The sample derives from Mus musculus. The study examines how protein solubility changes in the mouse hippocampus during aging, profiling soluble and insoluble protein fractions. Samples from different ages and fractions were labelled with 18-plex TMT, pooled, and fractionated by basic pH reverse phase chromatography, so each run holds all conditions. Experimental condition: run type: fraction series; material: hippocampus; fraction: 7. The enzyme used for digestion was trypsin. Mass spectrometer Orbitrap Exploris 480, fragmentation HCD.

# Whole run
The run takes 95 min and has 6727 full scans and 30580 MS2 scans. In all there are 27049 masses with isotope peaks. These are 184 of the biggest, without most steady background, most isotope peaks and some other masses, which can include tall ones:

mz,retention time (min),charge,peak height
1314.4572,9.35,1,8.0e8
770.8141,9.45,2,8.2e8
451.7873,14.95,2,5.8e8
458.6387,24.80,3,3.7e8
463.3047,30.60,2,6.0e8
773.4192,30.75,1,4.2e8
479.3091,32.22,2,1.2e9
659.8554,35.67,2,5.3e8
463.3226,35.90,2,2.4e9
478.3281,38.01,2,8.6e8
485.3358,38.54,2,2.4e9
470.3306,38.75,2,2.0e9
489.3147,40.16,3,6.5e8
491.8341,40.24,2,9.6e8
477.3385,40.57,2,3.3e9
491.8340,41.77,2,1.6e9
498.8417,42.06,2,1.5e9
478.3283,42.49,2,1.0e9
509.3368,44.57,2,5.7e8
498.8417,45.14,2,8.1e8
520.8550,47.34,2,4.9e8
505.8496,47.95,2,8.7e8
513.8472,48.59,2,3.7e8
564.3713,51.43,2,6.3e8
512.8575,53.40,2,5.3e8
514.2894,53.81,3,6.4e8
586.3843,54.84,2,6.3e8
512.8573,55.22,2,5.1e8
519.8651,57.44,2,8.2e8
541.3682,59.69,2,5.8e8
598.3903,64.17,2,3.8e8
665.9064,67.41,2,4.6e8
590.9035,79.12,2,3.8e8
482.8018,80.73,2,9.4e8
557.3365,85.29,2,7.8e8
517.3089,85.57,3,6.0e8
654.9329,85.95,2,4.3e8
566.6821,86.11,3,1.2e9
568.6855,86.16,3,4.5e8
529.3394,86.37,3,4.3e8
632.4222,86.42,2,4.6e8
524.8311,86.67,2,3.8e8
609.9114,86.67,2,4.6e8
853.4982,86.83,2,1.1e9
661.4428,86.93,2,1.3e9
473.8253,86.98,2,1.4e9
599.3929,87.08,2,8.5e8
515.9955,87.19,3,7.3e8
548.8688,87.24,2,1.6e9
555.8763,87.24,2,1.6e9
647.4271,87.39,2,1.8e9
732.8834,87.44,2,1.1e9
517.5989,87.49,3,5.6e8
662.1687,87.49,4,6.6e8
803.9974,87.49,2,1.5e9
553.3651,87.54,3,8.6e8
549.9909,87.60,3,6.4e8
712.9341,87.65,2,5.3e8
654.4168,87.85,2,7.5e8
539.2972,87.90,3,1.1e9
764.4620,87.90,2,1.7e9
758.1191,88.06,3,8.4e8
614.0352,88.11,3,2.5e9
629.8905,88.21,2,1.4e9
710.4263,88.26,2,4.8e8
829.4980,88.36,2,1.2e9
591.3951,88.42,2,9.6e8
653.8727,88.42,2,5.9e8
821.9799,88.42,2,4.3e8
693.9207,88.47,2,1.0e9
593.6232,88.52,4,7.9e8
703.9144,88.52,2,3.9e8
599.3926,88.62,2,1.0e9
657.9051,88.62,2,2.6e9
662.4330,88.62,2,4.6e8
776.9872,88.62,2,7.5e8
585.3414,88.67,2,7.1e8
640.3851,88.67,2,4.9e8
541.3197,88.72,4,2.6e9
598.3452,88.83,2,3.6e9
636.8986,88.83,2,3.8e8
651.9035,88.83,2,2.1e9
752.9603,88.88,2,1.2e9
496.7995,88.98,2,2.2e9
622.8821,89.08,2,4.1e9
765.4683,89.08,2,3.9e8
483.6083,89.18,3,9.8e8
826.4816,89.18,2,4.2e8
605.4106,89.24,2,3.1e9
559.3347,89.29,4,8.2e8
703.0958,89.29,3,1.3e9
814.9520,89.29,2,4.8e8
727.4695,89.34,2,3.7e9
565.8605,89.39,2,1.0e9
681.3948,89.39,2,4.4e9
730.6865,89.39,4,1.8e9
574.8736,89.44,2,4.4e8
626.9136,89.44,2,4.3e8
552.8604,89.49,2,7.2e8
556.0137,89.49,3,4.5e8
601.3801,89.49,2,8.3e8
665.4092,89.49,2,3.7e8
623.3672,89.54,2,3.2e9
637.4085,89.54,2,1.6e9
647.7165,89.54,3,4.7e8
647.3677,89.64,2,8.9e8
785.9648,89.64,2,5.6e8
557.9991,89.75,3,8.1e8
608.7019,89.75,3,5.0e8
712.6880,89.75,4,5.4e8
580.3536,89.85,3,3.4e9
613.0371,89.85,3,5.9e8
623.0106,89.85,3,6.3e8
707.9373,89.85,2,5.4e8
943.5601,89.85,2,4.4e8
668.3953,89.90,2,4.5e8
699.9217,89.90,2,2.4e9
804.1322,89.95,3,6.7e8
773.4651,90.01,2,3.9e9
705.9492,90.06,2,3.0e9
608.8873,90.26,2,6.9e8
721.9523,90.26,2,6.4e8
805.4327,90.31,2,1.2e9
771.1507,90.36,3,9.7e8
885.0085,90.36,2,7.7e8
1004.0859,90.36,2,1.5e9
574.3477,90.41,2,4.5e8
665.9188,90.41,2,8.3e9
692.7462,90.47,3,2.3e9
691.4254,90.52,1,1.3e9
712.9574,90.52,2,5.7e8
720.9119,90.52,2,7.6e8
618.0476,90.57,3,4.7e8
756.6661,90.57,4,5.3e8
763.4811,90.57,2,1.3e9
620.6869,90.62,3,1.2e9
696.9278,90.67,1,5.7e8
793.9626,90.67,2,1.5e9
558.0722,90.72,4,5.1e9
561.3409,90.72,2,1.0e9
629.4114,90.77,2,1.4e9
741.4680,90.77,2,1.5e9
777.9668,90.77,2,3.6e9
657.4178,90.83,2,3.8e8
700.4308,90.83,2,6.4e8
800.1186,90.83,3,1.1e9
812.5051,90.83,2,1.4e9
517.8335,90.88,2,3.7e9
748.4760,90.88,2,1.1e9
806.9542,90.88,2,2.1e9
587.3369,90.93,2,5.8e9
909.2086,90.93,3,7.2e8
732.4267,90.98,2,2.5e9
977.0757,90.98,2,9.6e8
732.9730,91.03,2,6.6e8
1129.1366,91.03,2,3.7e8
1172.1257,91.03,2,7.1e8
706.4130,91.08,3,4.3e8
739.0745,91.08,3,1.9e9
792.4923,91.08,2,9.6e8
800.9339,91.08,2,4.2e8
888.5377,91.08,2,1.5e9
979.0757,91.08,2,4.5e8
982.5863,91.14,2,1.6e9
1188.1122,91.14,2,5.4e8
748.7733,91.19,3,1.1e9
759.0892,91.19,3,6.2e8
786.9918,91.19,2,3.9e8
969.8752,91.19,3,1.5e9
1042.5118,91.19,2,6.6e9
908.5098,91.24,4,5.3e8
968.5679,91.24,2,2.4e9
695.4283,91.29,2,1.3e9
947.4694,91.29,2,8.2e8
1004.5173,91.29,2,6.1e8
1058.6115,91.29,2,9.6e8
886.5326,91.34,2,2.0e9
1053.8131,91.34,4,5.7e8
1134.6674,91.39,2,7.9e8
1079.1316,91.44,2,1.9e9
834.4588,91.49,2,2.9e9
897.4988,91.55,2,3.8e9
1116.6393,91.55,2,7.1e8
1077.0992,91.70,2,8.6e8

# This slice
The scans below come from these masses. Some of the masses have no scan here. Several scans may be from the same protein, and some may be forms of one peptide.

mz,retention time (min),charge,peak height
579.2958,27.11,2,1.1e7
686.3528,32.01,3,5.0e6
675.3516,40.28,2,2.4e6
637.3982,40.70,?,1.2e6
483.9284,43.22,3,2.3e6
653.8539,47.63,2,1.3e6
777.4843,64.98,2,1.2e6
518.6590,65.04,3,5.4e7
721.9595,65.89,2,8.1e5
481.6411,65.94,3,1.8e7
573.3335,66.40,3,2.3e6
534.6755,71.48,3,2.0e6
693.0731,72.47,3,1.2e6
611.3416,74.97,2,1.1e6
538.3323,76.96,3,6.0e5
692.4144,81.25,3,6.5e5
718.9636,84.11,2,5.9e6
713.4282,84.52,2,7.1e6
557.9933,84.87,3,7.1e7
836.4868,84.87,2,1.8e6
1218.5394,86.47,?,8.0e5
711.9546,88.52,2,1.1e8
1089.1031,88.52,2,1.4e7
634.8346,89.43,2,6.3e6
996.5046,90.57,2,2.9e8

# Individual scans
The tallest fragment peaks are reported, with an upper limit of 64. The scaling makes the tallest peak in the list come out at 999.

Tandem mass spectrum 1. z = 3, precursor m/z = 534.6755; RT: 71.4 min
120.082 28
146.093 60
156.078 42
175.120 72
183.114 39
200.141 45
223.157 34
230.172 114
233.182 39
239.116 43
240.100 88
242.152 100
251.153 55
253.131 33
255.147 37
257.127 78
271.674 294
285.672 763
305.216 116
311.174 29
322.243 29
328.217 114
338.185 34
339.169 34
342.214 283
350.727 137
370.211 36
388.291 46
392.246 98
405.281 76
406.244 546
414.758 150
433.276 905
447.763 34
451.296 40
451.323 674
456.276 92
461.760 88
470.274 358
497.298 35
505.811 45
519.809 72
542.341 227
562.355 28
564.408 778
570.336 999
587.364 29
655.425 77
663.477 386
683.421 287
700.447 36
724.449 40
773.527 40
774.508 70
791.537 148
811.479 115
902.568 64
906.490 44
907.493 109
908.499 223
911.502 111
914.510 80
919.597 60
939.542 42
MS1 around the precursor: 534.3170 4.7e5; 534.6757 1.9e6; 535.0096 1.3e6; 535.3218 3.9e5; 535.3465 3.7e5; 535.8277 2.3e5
Annotation: int(HL-CO) 223.16, int(LQ) 242.15, int(HL) 251.15, int(QQ) 257.13, b2++ 285.67, tag ion 305.22, b3++ 342.21, int(LQQ) 370.21, a1+ 405.28, b4++ 406.24, b1+ 433.28, y1+ 451.32, b5-NH3++ 461.76, b5++ 470.27, b6++ 519.81, a2+ 542.34, y2+ 564.41, b2+ 570.34, a3+ 655.43, y3+ 663.48, b3+ 683.42, y4-H2O+ 773.53, y4-NH3+ 774.51, y4+ 791.54, b4+ 811.48, y5-NH3+ 902.57, y5+ 919.60, b5+ 939.54
Proposed peptides:
1) [TMTpro]-QHLQQVLK[TMTpro] (confidence 99%)
Protein: Phosphoethanolamine/phosphocholine phosphatase (Phospho1, Q8R2H9)

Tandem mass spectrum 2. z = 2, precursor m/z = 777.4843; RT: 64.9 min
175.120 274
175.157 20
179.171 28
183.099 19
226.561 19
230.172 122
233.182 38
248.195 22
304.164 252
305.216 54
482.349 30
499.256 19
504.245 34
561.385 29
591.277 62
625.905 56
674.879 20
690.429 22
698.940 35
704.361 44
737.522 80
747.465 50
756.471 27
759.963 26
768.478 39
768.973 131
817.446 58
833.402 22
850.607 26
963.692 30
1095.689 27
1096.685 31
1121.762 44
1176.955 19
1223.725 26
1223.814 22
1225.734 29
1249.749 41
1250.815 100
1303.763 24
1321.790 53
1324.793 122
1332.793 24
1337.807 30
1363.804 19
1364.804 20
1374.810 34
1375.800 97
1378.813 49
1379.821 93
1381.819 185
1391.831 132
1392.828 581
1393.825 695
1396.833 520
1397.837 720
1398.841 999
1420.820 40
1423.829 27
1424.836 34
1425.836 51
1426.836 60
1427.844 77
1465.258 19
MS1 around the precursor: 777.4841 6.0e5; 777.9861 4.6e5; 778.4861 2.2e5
Annotation: y1+ 175.12, y2+ 304.16, tag ion 305.22, y4+ 504.25, b5++ 561.39, y5+ 591.28, b6++ 625.91, b7++ 690.43, y6+ 704.36, b1+ 737.52, precursor-H2O++ 768.48, precursor-NH3++ 768.97, y7+ 817.45, b2+ 850.61, b3+ 963.69, b5+ 1121.76, b6+ 1250.82
Proposed peptides:
1) [TMTpro]-K[TMTpro]LLSAEER (confidence 99%)
Protein: Septin-5 (Septin5, Q9Z2Q6)

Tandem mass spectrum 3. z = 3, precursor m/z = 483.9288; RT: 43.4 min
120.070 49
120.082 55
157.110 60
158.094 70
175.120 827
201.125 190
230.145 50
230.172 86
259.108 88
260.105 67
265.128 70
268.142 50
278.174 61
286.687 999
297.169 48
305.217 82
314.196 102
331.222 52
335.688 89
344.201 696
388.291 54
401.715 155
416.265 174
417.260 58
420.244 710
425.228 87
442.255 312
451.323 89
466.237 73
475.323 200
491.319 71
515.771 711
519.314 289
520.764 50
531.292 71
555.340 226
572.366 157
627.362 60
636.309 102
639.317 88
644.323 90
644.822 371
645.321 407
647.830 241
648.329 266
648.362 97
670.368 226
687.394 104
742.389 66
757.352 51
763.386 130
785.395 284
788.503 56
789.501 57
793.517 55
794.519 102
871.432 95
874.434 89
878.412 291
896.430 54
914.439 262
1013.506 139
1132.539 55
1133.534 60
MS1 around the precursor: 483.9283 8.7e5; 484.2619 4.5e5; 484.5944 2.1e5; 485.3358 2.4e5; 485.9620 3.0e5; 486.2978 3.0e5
Annotation: y1-H2O+ 157.11, y1-NH3+ 158.09, y1+ 175.12, y3++ 230.15, y4-NH3++ 278.17, y4++ 286.69, tag ion 305.22, y2-NH3+ 314.20, y2+ 331.22, y5-NH3++ 335.69, y5++ 344.20, y6++ 401.72, b1+ 420.24, y3-NH3+ 442.26, y7++ 466.24, a2+ 491.32, y8++ 515.77, b2+ 519.31, y4-NH3+ 555.34, y4+ 572.37, b3+ 648.36, y5-NH3+ 670.37, y5+ 687.39, b4+ 763.39, y6-NH3+ 785.40, b5+ 878.41, y7-NH3+ 914.44, y8-NH3+ 1013.51
Proposed peptides:
1) [TMTpro]-DVEDDLQRR (confidence 99%)
Protein: N-alpha-acetyltransferase 35, NatC auxiliary subunit (Naa35, Q6PHQ8)

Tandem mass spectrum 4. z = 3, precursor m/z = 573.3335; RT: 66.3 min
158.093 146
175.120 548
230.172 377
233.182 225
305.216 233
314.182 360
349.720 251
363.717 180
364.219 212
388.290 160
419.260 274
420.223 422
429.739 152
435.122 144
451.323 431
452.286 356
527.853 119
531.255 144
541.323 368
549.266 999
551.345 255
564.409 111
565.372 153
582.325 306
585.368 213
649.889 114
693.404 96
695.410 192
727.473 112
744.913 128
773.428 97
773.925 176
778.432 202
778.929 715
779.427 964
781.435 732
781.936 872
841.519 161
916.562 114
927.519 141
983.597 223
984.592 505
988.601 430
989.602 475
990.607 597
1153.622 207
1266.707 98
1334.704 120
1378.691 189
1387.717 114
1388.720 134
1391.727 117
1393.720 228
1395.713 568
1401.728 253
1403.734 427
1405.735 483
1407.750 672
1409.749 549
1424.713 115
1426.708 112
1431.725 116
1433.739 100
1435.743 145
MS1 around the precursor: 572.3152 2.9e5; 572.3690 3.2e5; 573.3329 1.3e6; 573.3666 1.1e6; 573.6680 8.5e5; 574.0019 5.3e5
Annotation: y1-NH3+ 158.09, y1+ 175.12, tag ion 305.22, y4+ 420.22, b1+ 452.29, b4++ 527.85, y5-H2O+ 531.26, y5+ 549.27, b2+ 565.37, b5++ 585.37, b6++ 649.89, b7++ 693.40, y8+ 1153.62, y9+ 1266.71
Proposed peptides:
1) [TMTpro]-FIGK[TMTpro]DESASR (confidence 99%)
Protein: Rho guanine nucleotide exchange factor 18 (Arhgef18, Q6P9R4)

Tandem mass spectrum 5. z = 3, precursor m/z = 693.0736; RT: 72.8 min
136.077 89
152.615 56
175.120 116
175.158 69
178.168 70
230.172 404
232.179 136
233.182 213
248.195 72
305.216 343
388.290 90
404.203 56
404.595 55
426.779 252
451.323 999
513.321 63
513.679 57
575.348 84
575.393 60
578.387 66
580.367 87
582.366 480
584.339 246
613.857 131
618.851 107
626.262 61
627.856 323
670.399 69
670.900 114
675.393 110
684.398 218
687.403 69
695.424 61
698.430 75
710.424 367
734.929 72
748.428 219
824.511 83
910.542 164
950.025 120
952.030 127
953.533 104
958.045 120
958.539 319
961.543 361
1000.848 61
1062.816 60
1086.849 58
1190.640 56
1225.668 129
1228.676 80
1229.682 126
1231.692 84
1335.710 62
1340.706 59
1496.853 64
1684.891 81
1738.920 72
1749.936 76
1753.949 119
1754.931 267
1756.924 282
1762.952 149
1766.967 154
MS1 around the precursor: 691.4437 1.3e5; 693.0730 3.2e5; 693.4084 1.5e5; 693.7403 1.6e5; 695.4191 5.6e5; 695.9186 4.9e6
Annotation: tag ion 305.22, b2++ 426.78, y1+ 451.32, y2+ 582.37, b5++ 584.34, b6-H2O++ 618.85, b6++ 627.86, b7-H2O++ 675.39, b7++ 684.40, precursor-NH3+++ 687.40, y3+ 710.42, b8++ 748.43, y5+ 910.54, y8+ 1225.67
Proposed peptides:
1) [TMTpro]-K[TMTpro]DNSNSLQMK[TMTpro] (confidence 99%)
Protein: RAS guanyl-releasing protein 2 (Rasgrp2, Q9QUG9)

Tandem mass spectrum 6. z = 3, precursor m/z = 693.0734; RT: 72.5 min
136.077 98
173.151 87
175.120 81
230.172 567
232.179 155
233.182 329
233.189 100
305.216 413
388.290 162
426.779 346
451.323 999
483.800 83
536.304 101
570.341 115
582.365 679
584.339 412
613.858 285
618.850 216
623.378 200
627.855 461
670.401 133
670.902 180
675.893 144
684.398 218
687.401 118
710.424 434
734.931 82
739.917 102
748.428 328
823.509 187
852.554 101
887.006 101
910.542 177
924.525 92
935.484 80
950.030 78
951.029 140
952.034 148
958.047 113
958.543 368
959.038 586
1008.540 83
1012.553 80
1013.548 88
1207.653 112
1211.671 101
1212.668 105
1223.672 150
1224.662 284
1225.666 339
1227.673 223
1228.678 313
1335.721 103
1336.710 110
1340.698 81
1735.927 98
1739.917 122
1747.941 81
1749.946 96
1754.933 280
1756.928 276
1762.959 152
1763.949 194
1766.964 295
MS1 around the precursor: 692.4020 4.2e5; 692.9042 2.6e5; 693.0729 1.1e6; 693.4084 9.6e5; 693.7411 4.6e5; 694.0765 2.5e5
The same precursor as scan 5 and at about the same time. Recurring here: scan 5's b6++, b7++, b8++, y1+, y2+, y3+, y5+ and y8+.
Annotation: tag ion 305.22, b2++ 426.78, y1+ 451.32, b3++ 483.80, y2+ 582.37, b5++ 584.34, b6-H2O++ 618.85, b6++ 627.86, b7++ 684.40, precursor-NH3+++ 687.40, y3+ 710.42, b8-NH3++ 739.92, b8++ 748.43, y4+ 823.51, b2+ 852.55, y5+ 910.54, y8-H2O+ 1207.65, y8+ 1225.67, y9+ 1340.70
Proposed peptides:
1) [TMTpro]-K[TMTpro]DNSNSLQMK[TMTpro] (confidence 99%)
Protein: RAS guanyl-releasing protein 2 (Rasgrp2, Q9QUG9)

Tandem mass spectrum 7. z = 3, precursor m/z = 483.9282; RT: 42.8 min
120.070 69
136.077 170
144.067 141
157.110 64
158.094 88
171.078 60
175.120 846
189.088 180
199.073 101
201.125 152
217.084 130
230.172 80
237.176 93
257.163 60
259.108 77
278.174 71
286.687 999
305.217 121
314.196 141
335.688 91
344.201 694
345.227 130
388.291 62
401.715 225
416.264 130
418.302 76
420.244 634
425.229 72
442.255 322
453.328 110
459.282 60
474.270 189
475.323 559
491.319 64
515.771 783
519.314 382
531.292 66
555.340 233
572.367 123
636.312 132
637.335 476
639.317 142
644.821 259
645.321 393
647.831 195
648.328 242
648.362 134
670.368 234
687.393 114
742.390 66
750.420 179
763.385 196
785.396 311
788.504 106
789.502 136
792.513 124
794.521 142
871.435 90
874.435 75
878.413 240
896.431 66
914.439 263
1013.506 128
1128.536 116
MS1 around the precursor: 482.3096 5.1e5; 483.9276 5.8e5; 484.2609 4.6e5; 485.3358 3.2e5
The same precursor as scan 3. Recurring here: that scan's b5+, y1+, y4+, y4++, y5+, y5++, y6++ and y8++.
Annotation: y1-H2O+ 157.11, y1-NH3+ 158.09, y1+ 175.12, y4-NH3++ 278.17, y4++ 286.69, tag ion 305.22, y2-NH3+ 314.20, y5-NH3++ 335.69, y5++ 344.20, y6++ 401.72, b1+ 420.24, y3-NH3+ 442.26, y3+ 459.28, a2+ 491.32, y8++ 515.77, b2+ 519.31, y4-NH3+ 555.34, y4+ 572.37, b3+ 648.36, y5-NH3+ 670.37, y5+ 687.39, b4+ 763.39, y6-NH3+ 785.40, b5+ 878.41, y7-NH3+ 914.44, y8-NH3+ 1013.51
Proposed peptides:
1) [TMTpro]-DVEDDLQRR (confidence 99%)
Protein: N-alpha-acetyltransferase 35, NatC auxiliary subunit (Naa35, Q6PHQ8)

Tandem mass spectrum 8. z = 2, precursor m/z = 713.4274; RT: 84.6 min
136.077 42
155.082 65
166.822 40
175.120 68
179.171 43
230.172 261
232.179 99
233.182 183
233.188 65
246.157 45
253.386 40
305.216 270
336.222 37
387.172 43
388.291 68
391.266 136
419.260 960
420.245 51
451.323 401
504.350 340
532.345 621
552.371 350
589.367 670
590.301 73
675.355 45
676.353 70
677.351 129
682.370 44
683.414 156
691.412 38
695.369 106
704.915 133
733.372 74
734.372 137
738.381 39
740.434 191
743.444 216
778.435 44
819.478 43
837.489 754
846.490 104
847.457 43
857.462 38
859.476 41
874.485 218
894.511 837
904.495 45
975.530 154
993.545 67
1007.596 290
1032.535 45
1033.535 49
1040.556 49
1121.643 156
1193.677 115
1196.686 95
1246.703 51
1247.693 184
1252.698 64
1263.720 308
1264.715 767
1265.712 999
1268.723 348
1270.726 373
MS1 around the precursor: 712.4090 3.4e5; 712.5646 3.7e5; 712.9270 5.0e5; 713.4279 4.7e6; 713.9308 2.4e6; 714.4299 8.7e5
Annotation: int(GP) 155.08, tag ion 305.22, int(PGMT) 387.17, a1+ 391.27, b1+ 419.26, y1+ 451.32, a2+ 504.35, b2+ 532.35, y2+ 552.37, b3+ 589.37, y3+ 683.41, precursor-NH3++ 704.92, y4+ 740.43, b5+ 743.44, y5-H2O+ 819.48, y5+ 837.49, a6+ 846.49, b6-NH3+ 857.46, b6+ 874.49, y6+ 894.51, b7+ 975.53, y7+ 1007.60
Proposed peptides:
1) [TMTpro]-NLGPGMTK[TMTpro] (confidence 99%)
Protein: Vinculin (Vcl, Q64727)

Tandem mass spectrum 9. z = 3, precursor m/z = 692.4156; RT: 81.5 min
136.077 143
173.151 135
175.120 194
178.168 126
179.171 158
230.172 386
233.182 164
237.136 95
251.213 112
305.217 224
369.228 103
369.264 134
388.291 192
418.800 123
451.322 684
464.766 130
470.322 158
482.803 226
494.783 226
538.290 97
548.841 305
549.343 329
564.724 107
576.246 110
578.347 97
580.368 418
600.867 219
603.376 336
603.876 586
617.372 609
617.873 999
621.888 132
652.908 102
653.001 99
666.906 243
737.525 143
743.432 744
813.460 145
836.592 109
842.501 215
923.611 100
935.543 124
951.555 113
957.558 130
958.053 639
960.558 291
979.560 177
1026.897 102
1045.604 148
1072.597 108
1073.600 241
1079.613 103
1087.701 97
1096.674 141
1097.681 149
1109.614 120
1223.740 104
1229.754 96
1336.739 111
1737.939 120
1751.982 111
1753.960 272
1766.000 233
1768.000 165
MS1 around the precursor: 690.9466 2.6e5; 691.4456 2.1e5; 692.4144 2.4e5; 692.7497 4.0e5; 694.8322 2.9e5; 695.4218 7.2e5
Annotation: Imm-Y 136.08, tag ion 305.22, b1++ 369.26, b2++ 418.80, y1+ 451.32, b4++ 548.84, b4++ 13C 549.34, y2+ 580.37, b5++ 617.37, b6++ 666.91, b1+ 737.53, y3+ 743.43, b2+ 836.59, y4+ 842.50, y5+ 979.56, b4+ 1096.67, b4+ 13C 1097.68
Proposed peptides:
1) [TMTpro]-K[TMTpro]VMEHVYEK[TMTpro] (confidence 99%)
Protein: WD repeat-containing protein 48 (Wdr48, Q8BH57)

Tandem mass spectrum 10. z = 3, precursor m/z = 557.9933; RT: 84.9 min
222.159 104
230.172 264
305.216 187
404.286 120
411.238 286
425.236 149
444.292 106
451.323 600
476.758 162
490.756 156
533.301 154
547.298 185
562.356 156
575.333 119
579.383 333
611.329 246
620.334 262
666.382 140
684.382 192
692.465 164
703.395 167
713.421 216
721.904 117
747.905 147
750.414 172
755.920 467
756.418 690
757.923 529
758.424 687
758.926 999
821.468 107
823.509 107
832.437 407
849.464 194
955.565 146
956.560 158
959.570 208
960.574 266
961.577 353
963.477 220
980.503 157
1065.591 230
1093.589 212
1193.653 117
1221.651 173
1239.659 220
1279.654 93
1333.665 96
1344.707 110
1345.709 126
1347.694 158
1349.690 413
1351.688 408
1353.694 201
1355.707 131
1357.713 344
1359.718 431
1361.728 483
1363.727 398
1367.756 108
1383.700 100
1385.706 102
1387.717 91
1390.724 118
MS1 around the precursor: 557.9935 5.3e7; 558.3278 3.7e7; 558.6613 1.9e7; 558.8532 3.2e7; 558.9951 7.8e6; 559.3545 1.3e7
Annotation: tag ion 305.22, b4++ 425.24, y1+ 451.32, b5++ 490.76, b6++ 547.30, y2-NH3+ 562.36, b2-NH3+ 575.33, y2+ 579.38, b7++ 611.33, y3+ 692.47, b3-NH3+ 703.40, a4+ 821.47, y4+ 823.51, b4-NH3+ 832.44, b4+ 849.46, b5-NH3+ 963.48, b5+ 980.50, a6+ 1065.59, b6+ 1093.59, y7-H2O+ 1193.65, b7+ 1221.65
Proposed peptides:
1) [TMTpro]-RMQEMLQK[TMTpro] (confidence 98%)
Protein: Septin-5 (Septin5, Q9Z2Q6)

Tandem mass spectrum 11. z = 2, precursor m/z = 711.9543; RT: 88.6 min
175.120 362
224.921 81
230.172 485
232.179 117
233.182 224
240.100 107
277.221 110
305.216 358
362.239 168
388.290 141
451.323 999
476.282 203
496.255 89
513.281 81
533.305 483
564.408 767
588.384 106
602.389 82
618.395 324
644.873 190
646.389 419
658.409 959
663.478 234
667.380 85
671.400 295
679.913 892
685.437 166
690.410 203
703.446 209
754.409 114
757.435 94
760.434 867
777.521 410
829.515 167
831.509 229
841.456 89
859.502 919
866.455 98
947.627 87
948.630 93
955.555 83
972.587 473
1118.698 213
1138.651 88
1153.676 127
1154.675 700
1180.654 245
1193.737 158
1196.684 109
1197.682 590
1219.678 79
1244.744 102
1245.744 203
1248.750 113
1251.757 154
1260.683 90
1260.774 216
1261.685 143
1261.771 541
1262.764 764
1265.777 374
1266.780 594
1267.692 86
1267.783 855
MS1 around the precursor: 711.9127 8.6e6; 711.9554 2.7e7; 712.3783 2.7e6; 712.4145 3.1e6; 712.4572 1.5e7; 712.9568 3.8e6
Annotation: tag ion 305.22, b1+ 362.24, y1+ 451.32, b2+ 476.28, b3+ 533.31, y2+ 564.41, a4+ 618.40, b4+ 646.39, y3+ 663.48, precursor-NH3++ 703.45, b5+ 760.43, y4+ 777.52, a6+ 831.51, b6+ 859.50, y6+ 947.63, y6+ 13C 948.63, b7-NH3+ 955.56, b7+ 972.59
Proposed peptides:
1) [TMTpro]-GNGINVLK[TMTpro] (confidence 99%)
Protein: Mitochondrial adenyl nucleotide antiporter SLC25A25 (Slc25a25, A2ASZ8) (or a close relative)

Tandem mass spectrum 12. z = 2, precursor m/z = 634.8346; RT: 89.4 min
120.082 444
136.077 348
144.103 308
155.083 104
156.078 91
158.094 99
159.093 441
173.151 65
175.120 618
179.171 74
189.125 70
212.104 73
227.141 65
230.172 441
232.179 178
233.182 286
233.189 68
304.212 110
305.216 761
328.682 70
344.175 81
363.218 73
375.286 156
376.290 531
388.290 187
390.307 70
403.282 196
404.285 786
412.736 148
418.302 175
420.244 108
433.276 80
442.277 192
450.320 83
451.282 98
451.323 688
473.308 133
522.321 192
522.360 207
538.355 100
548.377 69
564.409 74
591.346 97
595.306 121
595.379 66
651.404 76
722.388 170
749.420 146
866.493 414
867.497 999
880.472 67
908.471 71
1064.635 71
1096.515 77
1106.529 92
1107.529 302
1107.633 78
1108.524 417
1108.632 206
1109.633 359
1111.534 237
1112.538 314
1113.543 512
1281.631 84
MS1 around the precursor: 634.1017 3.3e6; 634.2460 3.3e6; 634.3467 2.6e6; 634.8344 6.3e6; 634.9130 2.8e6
Annotation: y1-NH3+ 158.09, Imm-W 159.09, y1+ 175.12, tag ion 305.22, y2-NH3+ 344.18, b1+ 433.28, b3+ 591.35, b4+ 722.39, a5+ 880.47, b5+ 908.47
Proposed peptides:
1) [TMTpro]-QTGMWWR (confidence 70%)
Protein: Mitochondrial adenyl nucleotide antiporter SLC25A25 (Slc25a25, A2ASZ8), if the peptide is right

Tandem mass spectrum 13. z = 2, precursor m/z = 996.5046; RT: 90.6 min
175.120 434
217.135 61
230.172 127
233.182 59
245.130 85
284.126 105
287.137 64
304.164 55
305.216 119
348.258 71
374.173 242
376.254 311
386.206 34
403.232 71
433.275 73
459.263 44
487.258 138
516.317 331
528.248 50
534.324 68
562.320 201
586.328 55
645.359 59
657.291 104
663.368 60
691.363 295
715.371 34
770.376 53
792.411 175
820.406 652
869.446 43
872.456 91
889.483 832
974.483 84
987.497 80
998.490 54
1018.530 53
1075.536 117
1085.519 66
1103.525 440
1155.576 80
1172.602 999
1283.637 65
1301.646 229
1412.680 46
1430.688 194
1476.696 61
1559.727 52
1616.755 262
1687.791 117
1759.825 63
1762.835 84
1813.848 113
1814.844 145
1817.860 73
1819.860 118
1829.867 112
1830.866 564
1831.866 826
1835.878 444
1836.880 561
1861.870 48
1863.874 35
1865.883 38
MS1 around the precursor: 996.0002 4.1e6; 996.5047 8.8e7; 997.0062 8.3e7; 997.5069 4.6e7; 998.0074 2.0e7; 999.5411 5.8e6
Annotation: y1+ 175.12, int(PF-CO) 217.14, int(PF) 245.13, int(EPG) 284.13, y2-NH3+ 287.14, y2+ 304.16, tag ion 305.22, a1+ 348.26, int(EPF) 374.17, b1+ 376.25, y3-NH3+ 386.21, y3+ 403.23, b2+ 433.28, int(PFEI) 487.26, y4+ 516.32, int(PGEPF) 528.25, a3+ 534.32, b3+ 562.32, int(PFEIV) 586.33, y5+ 645.36, int(PGEPFE) 657.29, a4+ 663.37, b4+ 691.36, int(PFEIVE) 715.37, a5+ 792.41, b5+ 820.41, y7-NH3+ 872.46, y7+ 889.48, b7+ 974.48, precursor-H2O++ 987.50, y8+ 1018.53, a8+ 1075.54, b8-H2O+ 1085.52, b8+ 1103.53, y10-NH3+ 1155.58, y10+ 1172.60, y11-H2O+ 1283.64, y11+ 1301.65, y12-H2O+ 1412.68, y12+ 1430.69, b11+ 1476.70, y13+ 1559.73, y14+ 1616.76
Proposed peptides:
1) [TMTpro]-AGEEEPGEPFEIVER (confidence 99%)
Protein: Ankyrin-2 (Ank2, Q8C8R3)

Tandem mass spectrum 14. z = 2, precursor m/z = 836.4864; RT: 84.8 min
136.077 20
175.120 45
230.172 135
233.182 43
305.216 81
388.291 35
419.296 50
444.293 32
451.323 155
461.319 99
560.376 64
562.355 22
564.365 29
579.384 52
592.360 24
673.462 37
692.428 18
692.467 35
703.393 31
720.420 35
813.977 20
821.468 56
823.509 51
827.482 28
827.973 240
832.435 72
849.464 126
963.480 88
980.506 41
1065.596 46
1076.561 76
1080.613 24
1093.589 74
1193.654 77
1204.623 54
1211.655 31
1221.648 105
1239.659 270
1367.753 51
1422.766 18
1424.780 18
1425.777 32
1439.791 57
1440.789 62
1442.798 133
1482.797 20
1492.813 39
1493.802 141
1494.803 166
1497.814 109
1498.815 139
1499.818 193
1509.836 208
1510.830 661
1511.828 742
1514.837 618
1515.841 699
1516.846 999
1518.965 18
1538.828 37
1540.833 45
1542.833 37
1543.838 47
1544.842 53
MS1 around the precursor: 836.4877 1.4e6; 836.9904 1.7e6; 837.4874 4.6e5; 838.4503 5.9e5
The same neutral mass as scan 10, at another charge and at about the same time. Recurring here: that scan's b4+, b5+, b6+, b7+, y1+, y2+, y3+ and y4+.
Annotation: tag ion 305.22, y1+ 451.32, b1+ 461.32, y2-NH3+ 562.36, a2+ 564.37, y2+ 579.38, b2+ 592.36, a3+ 692.43, y3+ 692.47, b3-NH3+ 703.39, b3+ 720.42, a4+ 821.47, y4+ 823.51, precursor-H2O++ 827.48, precursor-NH3++ 827.97, b4-NH3+ 832.44, b4+ 849.46, b5-NH3+ 963.48, b5+ 980.51, a6+ 1065.60, b6-NH3+ 1076.56, y6+ 1080.61, b6+ 1093.59, y7-H2O+ 1193.65, b7-NH3+ 1204.62, y7+ 1211.66, b7+ 1221.65
Proposed peptides:
1) [TMTpro]-RMQEMLQK[TMTpro] (confidence 99%)
Protein: Septin-5 (Septin5, Q9Z2Q6)

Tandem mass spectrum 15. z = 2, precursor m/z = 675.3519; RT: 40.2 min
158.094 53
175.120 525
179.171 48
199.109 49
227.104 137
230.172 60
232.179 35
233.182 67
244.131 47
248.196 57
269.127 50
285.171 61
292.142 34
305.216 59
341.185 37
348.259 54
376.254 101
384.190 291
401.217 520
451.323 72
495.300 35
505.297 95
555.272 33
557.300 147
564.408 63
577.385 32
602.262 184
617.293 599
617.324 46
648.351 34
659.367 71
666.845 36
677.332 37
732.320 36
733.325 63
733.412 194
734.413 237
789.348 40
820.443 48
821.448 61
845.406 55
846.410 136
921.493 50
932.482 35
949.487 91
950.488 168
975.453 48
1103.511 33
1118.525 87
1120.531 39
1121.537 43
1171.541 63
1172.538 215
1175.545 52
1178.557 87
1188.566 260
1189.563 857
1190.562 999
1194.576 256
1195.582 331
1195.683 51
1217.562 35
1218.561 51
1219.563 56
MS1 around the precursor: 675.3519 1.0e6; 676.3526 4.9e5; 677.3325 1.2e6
Annotation: y1-NH3+ 158.09, y1+ 175.12, tag ion 305.22, a1+ 348.26, b1+ 376.25, y3-NH3+ 384.19, y3+ 401.22, b2+ 505.30, y5+ 617.29, precursor-NH3++ 666.85, y6+ 732.32, b4+ 733.41, b5+ 820.44, y7+ 845.41, a6+ 921.49, b6+ 949.49
Proposed peptides:
1) [TMTpro]-AELDSEPER (confidence 99%)
Protein: SH3 domain-binding protein 4 (Sh3bp4, Q921I6)

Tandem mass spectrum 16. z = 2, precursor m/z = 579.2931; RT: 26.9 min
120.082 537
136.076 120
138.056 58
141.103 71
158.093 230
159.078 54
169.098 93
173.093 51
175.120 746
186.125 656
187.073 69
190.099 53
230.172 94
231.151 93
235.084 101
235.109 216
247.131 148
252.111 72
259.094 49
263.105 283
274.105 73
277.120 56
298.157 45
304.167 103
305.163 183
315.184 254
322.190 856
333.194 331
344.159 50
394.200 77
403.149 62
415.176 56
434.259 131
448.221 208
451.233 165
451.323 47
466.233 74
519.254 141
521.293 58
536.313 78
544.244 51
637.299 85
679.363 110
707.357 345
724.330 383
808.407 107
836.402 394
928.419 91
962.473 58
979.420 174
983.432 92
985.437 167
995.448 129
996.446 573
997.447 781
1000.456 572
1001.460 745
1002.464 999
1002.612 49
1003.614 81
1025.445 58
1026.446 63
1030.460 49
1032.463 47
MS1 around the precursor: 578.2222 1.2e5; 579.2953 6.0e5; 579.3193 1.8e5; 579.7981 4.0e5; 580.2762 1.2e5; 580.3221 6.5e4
Annotation: Imm-F 120.08, y1-NH3+ 158.09, y1+ 175.12, int(SGE) 274.11, y2-NH3+ 305.16, y2+ 322.19, int(SGEE) 403.15, b1+ 434.26, y3+ 451.23, b2+ 521.29, y5+ 637.30, a4+ 679.36, b4+ 707.36, y6+ 724.33, a5+ 808.41, b5+ 836.40
Proposed peptides:
1) [TMTpro]-ESGEEFR (confidence 90%)
Protein: Alpha-2-macroglobulin receptor-associated protein (Lrpap1, P55302)

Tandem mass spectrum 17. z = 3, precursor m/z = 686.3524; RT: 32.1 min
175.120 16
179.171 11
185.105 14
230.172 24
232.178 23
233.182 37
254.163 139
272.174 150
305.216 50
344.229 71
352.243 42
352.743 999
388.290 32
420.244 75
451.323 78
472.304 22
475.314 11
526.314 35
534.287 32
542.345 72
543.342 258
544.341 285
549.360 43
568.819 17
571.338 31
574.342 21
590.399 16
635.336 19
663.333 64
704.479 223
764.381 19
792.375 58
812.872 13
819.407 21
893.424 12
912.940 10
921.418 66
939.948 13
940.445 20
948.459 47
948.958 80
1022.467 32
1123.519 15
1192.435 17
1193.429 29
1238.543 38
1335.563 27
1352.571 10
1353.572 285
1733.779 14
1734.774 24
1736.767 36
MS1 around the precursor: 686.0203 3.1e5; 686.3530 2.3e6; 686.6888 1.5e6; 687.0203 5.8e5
Annotation: int(PR) 254.16, tag ion 305.22, y3-NH3++ 344.23, y3++ 352.74, b1+ 420.24, y1+ 451.32, b2+ 534.29, y7++ 568.82, y2-NH3+ 590.40, a3+ 635.34, b3+ 663.33, y3+ 704.48, a4+ 764.38, b4+ 792.38, y11++ 819.41, a5+ 893.42, b5+ 921.42, b6+ 1022.47, b7+ 1123.52, b8+ 1238.54, b9-H2O+ 1335.56, b9+ 1353.57
Proposed peptides:
1) [TMTpro]-DNEEETTDDPRK[TMTpro] (confidence 99%)
Protein: Cell division cycle 5-like protein (Cdc5l, Q6A068)

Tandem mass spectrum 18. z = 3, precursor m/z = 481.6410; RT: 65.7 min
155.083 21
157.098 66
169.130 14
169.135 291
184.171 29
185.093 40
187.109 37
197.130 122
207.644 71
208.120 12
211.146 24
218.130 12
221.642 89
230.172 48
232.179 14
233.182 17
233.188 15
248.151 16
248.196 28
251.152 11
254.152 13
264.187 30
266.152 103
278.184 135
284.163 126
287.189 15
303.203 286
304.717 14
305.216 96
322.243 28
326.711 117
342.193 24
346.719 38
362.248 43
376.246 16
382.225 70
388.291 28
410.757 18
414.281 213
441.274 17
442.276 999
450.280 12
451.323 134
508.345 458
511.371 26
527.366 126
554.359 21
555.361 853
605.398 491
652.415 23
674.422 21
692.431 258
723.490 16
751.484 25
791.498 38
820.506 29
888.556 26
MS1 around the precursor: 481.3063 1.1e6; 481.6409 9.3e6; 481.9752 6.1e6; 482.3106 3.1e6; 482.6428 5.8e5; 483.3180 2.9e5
Annotation: int(PG) 155.08, int(SP-CO) 157.10, int(PV-CO) 169.14, int(SP) 185.09, int(VS) 187.11, int(PV) 197.13, int(LP) 211.15, b1++ 221.64, int(PVS-H2O) 266.15, b2++ 278.18, int(PVS) 284.16, y3++ 303.20, tag ion 305.22, b3++ 326.71, y4++ 346.72, b4++ 376.25, b5-H2O++ 410.76, a1+ 414.28, b1+ 442.28, y1+ 451.32, y2+ 508.35, a2+ 527.37, b2+ 555.36, y3+ 605.40, b3+ 652.42, y4-H2O+ 674.42, y4+ 692.43, a4+ 723.49, b4+ 751.48, y5+ 791.50, b5-H2O+ 820.51, y6+ 888.56
Proposed peptides:
1) [TMTpro]-HLPVSPGK[TMTpro] (confidence 99%)
Protein: Ankyrin-2 (Ank2, Q8C8R3)

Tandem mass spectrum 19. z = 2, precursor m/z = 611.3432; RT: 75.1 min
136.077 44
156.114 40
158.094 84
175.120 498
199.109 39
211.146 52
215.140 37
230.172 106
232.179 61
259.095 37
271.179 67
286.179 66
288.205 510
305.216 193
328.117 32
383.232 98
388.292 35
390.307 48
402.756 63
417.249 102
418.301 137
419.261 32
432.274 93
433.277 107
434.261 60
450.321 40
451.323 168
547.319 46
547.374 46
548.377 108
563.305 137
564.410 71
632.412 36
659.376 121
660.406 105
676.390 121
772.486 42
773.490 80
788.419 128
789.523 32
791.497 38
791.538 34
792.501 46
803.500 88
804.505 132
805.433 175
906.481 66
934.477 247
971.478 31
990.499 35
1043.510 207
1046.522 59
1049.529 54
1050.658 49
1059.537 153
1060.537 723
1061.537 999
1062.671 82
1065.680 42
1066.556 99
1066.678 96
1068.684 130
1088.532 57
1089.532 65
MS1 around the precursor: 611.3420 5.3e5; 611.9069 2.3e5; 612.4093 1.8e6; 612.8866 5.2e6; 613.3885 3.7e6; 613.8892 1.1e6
Annotation: y1-NH3+ 158.09, y1+ 175.12, y2-NH3+ 271.18, y2+ 288.21, tag ion 305.22, y3+ 417.25, b1+ 434.26, b2+ 563.31, y5+ 659.38, b3+ 676.39, y6+ 788.42, b4+ 805.43, a5+ 906.48, b5+ 934.48
Proposed peptides:
1) [TMTpro]-EELEEIR (confidence 60%)
2) [TMTpro]-EEIEELR (confidence 30%)
3) [TMTpro]-EELEELR (confidence 10%)
Mass alone cannot separate the I and L versions.
Protein: RNA-binding protein 25 (Rbm25, B2RY56) (or a close relative)

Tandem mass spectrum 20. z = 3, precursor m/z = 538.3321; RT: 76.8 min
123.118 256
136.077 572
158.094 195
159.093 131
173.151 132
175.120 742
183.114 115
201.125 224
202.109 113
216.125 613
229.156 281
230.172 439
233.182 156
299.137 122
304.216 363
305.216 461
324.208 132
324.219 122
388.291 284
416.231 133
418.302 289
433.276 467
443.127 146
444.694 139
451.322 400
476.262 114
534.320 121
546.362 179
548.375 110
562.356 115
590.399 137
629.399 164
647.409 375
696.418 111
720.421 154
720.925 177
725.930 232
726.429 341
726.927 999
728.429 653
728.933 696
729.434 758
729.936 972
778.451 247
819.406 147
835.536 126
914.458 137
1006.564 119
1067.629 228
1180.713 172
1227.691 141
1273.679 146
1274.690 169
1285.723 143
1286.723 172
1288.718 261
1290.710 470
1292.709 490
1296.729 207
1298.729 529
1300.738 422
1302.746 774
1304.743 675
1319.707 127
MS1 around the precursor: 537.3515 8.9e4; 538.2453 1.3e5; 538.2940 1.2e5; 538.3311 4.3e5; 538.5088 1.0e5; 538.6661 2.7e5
Annotation: y1-NH3+ 158.09, y1+ 175.12, y2++ 304.22, tag ion 305.22, b1+ 433.28, y6++ 534.32, b2+ 546.36, y2-NH3+ 590.40, b3-H2O+ 629.40, b3+ 647.41, b4+ 778.45, y4+ 835.54, b6+ 1006.56, y6+ 1067.63, y7+ 1180.71
Proposed peptides:
1) [TMTpro]-QLTMVEK[TMTpro]R (confidence 99%)
Protein: Rab proteins geranylgeranyltransferase component A 1 (Chm, Q9QXG2)

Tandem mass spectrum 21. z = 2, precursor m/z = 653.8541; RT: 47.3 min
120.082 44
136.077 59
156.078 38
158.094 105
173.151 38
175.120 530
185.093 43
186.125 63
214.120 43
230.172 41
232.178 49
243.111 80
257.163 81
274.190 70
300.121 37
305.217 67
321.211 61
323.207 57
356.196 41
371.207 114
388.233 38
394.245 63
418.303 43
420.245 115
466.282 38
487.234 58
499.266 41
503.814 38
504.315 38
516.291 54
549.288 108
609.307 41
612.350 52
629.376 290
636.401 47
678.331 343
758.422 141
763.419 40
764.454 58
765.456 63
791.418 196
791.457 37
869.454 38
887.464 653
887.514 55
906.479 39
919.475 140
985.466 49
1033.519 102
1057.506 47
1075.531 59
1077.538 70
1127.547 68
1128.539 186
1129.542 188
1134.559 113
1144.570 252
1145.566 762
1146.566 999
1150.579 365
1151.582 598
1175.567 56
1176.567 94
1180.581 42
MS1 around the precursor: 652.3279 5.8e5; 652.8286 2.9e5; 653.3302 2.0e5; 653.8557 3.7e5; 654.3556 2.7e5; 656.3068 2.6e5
Annotation: y1-NH3+ 158.09, y1+ 175.12, y2-NH3+ 257.16, y2+ 274.19, tag ion 305.22, int(LQN) 356.20, y3-NH3+ 371.21, y3+ 388.23, b1+ 420.25, y4-NH3+ 499.27, y4+ 516.29, b2+ 549.29, y5-NH3+ 612.35, y5+ 629.38, b3+ 678.33, y6+ 758.42, a4+ 763.42, b4+ 791.42, y7-H2O+ 869.45, y7+ 887.46, b5+ 919.48, b6+ 1033.52
Proposed peptides:
1) [TMTpro]-DEELQNVR (confidence 99%)
Protein: GRIP1-associated protein 1 (Gripap1, Q8VD04)

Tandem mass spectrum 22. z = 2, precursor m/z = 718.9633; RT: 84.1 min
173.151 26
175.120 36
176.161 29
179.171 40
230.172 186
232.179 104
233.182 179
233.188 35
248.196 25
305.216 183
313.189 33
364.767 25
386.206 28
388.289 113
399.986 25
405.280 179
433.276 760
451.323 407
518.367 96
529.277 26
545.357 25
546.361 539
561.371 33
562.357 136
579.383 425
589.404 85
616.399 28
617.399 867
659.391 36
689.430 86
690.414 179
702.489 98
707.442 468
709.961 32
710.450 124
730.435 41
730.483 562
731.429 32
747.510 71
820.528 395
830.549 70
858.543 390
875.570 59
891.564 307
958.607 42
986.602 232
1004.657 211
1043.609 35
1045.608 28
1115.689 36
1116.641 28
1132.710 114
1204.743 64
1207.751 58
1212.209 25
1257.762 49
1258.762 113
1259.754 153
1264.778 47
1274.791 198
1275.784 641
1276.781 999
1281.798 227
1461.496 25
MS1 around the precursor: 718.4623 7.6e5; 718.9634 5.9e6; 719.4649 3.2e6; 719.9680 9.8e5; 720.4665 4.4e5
Annotation: tag ion 305.22, int(ALQ) 313.19, a1+ 405.28, b1+ 433.28, y1+ 451.32, a2+ 518.37, b2+ 546.36, y2-H2O+ 561.37, y2-NH3+ 562.36, y2+ 579.38, a3+ 589.40, b3+ 617.40, y3-H2O+ 689.43, y3-NH3+ 690.41, a4+ 702.49, y3+ 707.44, precursor-H2O++ 709.96, precursor-NH3++ 710.45, b4+ 730.48, y4+ 820.53, a5+ 830.55, b5+ 858.54, y5+ 891.56, a6+ 958.61, b6+ 986.60, y6+ 1004.66
Proposed peptides:
1) [TMTpro]-QLALQQK[TMTpro] (confidence 99%)
Protein: Pleckstrin homology-like domain family B member 1 (Phldb1, Q6PDH0) (or a close relative)

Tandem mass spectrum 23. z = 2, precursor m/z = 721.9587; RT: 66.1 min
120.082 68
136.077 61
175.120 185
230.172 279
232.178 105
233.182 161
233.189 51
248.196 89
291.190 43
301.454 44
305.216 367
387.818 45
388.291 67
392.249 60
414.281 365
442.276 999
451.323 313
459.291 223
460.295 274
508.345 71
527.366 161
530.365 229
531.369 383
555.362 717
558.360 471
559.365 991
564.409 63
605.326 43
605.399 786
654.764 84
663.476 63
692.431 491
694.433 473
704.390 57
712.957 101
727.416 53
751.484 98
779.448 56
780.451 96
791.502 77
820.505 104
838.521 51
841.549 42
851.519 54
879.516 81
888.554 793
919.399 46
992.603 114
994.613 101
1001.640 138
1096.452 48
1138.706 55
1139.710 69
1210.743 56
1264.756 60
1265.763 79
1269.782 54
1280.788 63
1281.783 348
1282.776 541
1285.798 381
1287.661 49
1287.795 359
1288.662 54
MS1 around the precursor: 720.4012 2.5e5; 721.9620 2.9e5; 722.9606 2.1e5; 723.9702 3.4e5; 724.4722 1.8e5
Same neutral mass as scan 18, in a different charge state and at about the same time. Shared peaks include scan 18's b2+, b4+, y1+, y2+, y3+, y4+, y5+ and y6+.
Annotation: tag ion 305.22, a1+ 414.28, b1+ 442.28, y1+ 451.32, y2+ 508.35, a2+ 527.37, b2+ 555.36, y3+ 605.40, y4+ 692.43, precursor-H2O++ 712.96, b4+ 751.48, y5+ 791.50, b5-H2O+ 820.51, b5+ 838.52, y6+ 888.55, y7+ 1001.64
Proposed peptides:
1) [TMTpro]-HLPVSPGK[TMTpro] (confidence 99%)
Protein: Ankyrin-2 (Ank2, Q8C8R3)

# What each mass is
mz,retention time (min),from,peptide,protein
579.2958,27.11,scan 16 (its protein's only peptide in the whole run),[TMTpro]-ESGEEFR,Lrpap1 (rests on one peptide)
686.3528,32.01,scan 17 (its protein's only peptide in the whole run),[TMTpro]-DNEEETTDDPRK[TMTpro],Cdc5l (rests on one peptide)
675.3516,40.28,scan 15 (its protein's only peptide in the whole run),[TMTpro]-AELDSEPER,Sh3bp4 (rests on one peptide)
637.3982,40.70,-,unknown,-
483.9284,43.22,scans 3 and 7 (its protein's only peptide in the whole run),[TMTpro]-DVEDDLQRR,Naa35 (rests on one peptide)
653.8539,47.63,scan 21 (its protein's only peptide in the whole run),[TMTpro]-DEELQNVR,Gripap1 (rests on one peptide)
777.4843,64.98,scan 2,[TMTpro]-K[TMTpro]LLSAEER,Septin5
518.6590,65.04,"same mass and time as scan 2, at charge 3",[TMTpro]-K[TMTpro]LLSAEER,Septin5
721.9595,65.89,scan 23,[TMTpro]-HLPVSPGK[TMTpro],Ank2
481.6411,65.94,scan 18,[TMTpro]-HLPVSPGK[TMTpro],Ank2
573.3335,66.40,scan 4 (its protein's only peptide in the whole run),[TMTpro]-FIGK[TMTpro]DESASR,Arhgef18 (rests on one peptide)
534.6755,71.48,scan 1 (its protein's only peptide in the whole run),[TMTpro]-QHLQQVLK[TMTpro],Phospho1 (rests on one peptide)
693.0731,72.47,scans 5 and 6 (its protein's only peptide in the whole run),[TMTpro]-K[TMTpro]DNSNSLQMK[TMTpro],Rasgrp2 (rests on one peptide)
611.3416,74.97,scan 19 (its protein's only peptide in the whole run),[TMTpro]-EELEEIR (I or L uncertain),Rbm25 (or a close relative) (rests on one peptide)
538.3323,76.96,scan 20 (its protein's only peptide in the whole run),[TMTpro]-QLTMVEK[TMTpro]R,Chm (rests on one peptide)
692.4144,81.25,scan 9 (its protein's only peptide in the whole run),[TMTpro]-K[TMTpro]VMEHVYEK[TMTpro],Wdr48 (rests on one peptide)
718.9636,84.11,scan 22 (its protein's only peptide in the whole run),[TMTpro]-QLALQQK[TMTpro],Phldb1 (or a close relative) (rests on one peptide)
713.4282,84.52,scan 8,[TMTpro]-NLGPGMTK[TMTpro],Vcl
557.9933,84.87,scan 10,[TMTpro]-RMQEMLQK[TMTpro],Septin5
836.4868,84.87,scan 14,[TMTpro]-RMQEMLQK[TMTpro],Septin5
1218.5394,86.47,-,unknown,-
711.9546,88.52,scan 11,[TMTpro]-GNGINVLK[TMTpro],Slc25a25 (or a close relative)
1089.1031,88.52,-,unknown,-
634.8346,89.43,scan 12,[TMTpro]-QTGMWWR (uncertain),"Slc25a25, if the peptide is right"
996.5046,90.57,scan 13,[TMTpro]-AGEEEPGEPFEIVER,Ank2

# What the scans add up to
- Scans 2, 10 and 14: 2 peptides of Septin-5 (Septin5, Q9Z2Q6). These scans cover residues 74-81 and 354-361 of its 369 residues.
- Scans 13, 18 and 23: 2 peptides of Ankyrin-2 (Ank2, Q8C8R3). These scans cover residues 1507-1521 and 1921-1928 of its 3898 residues.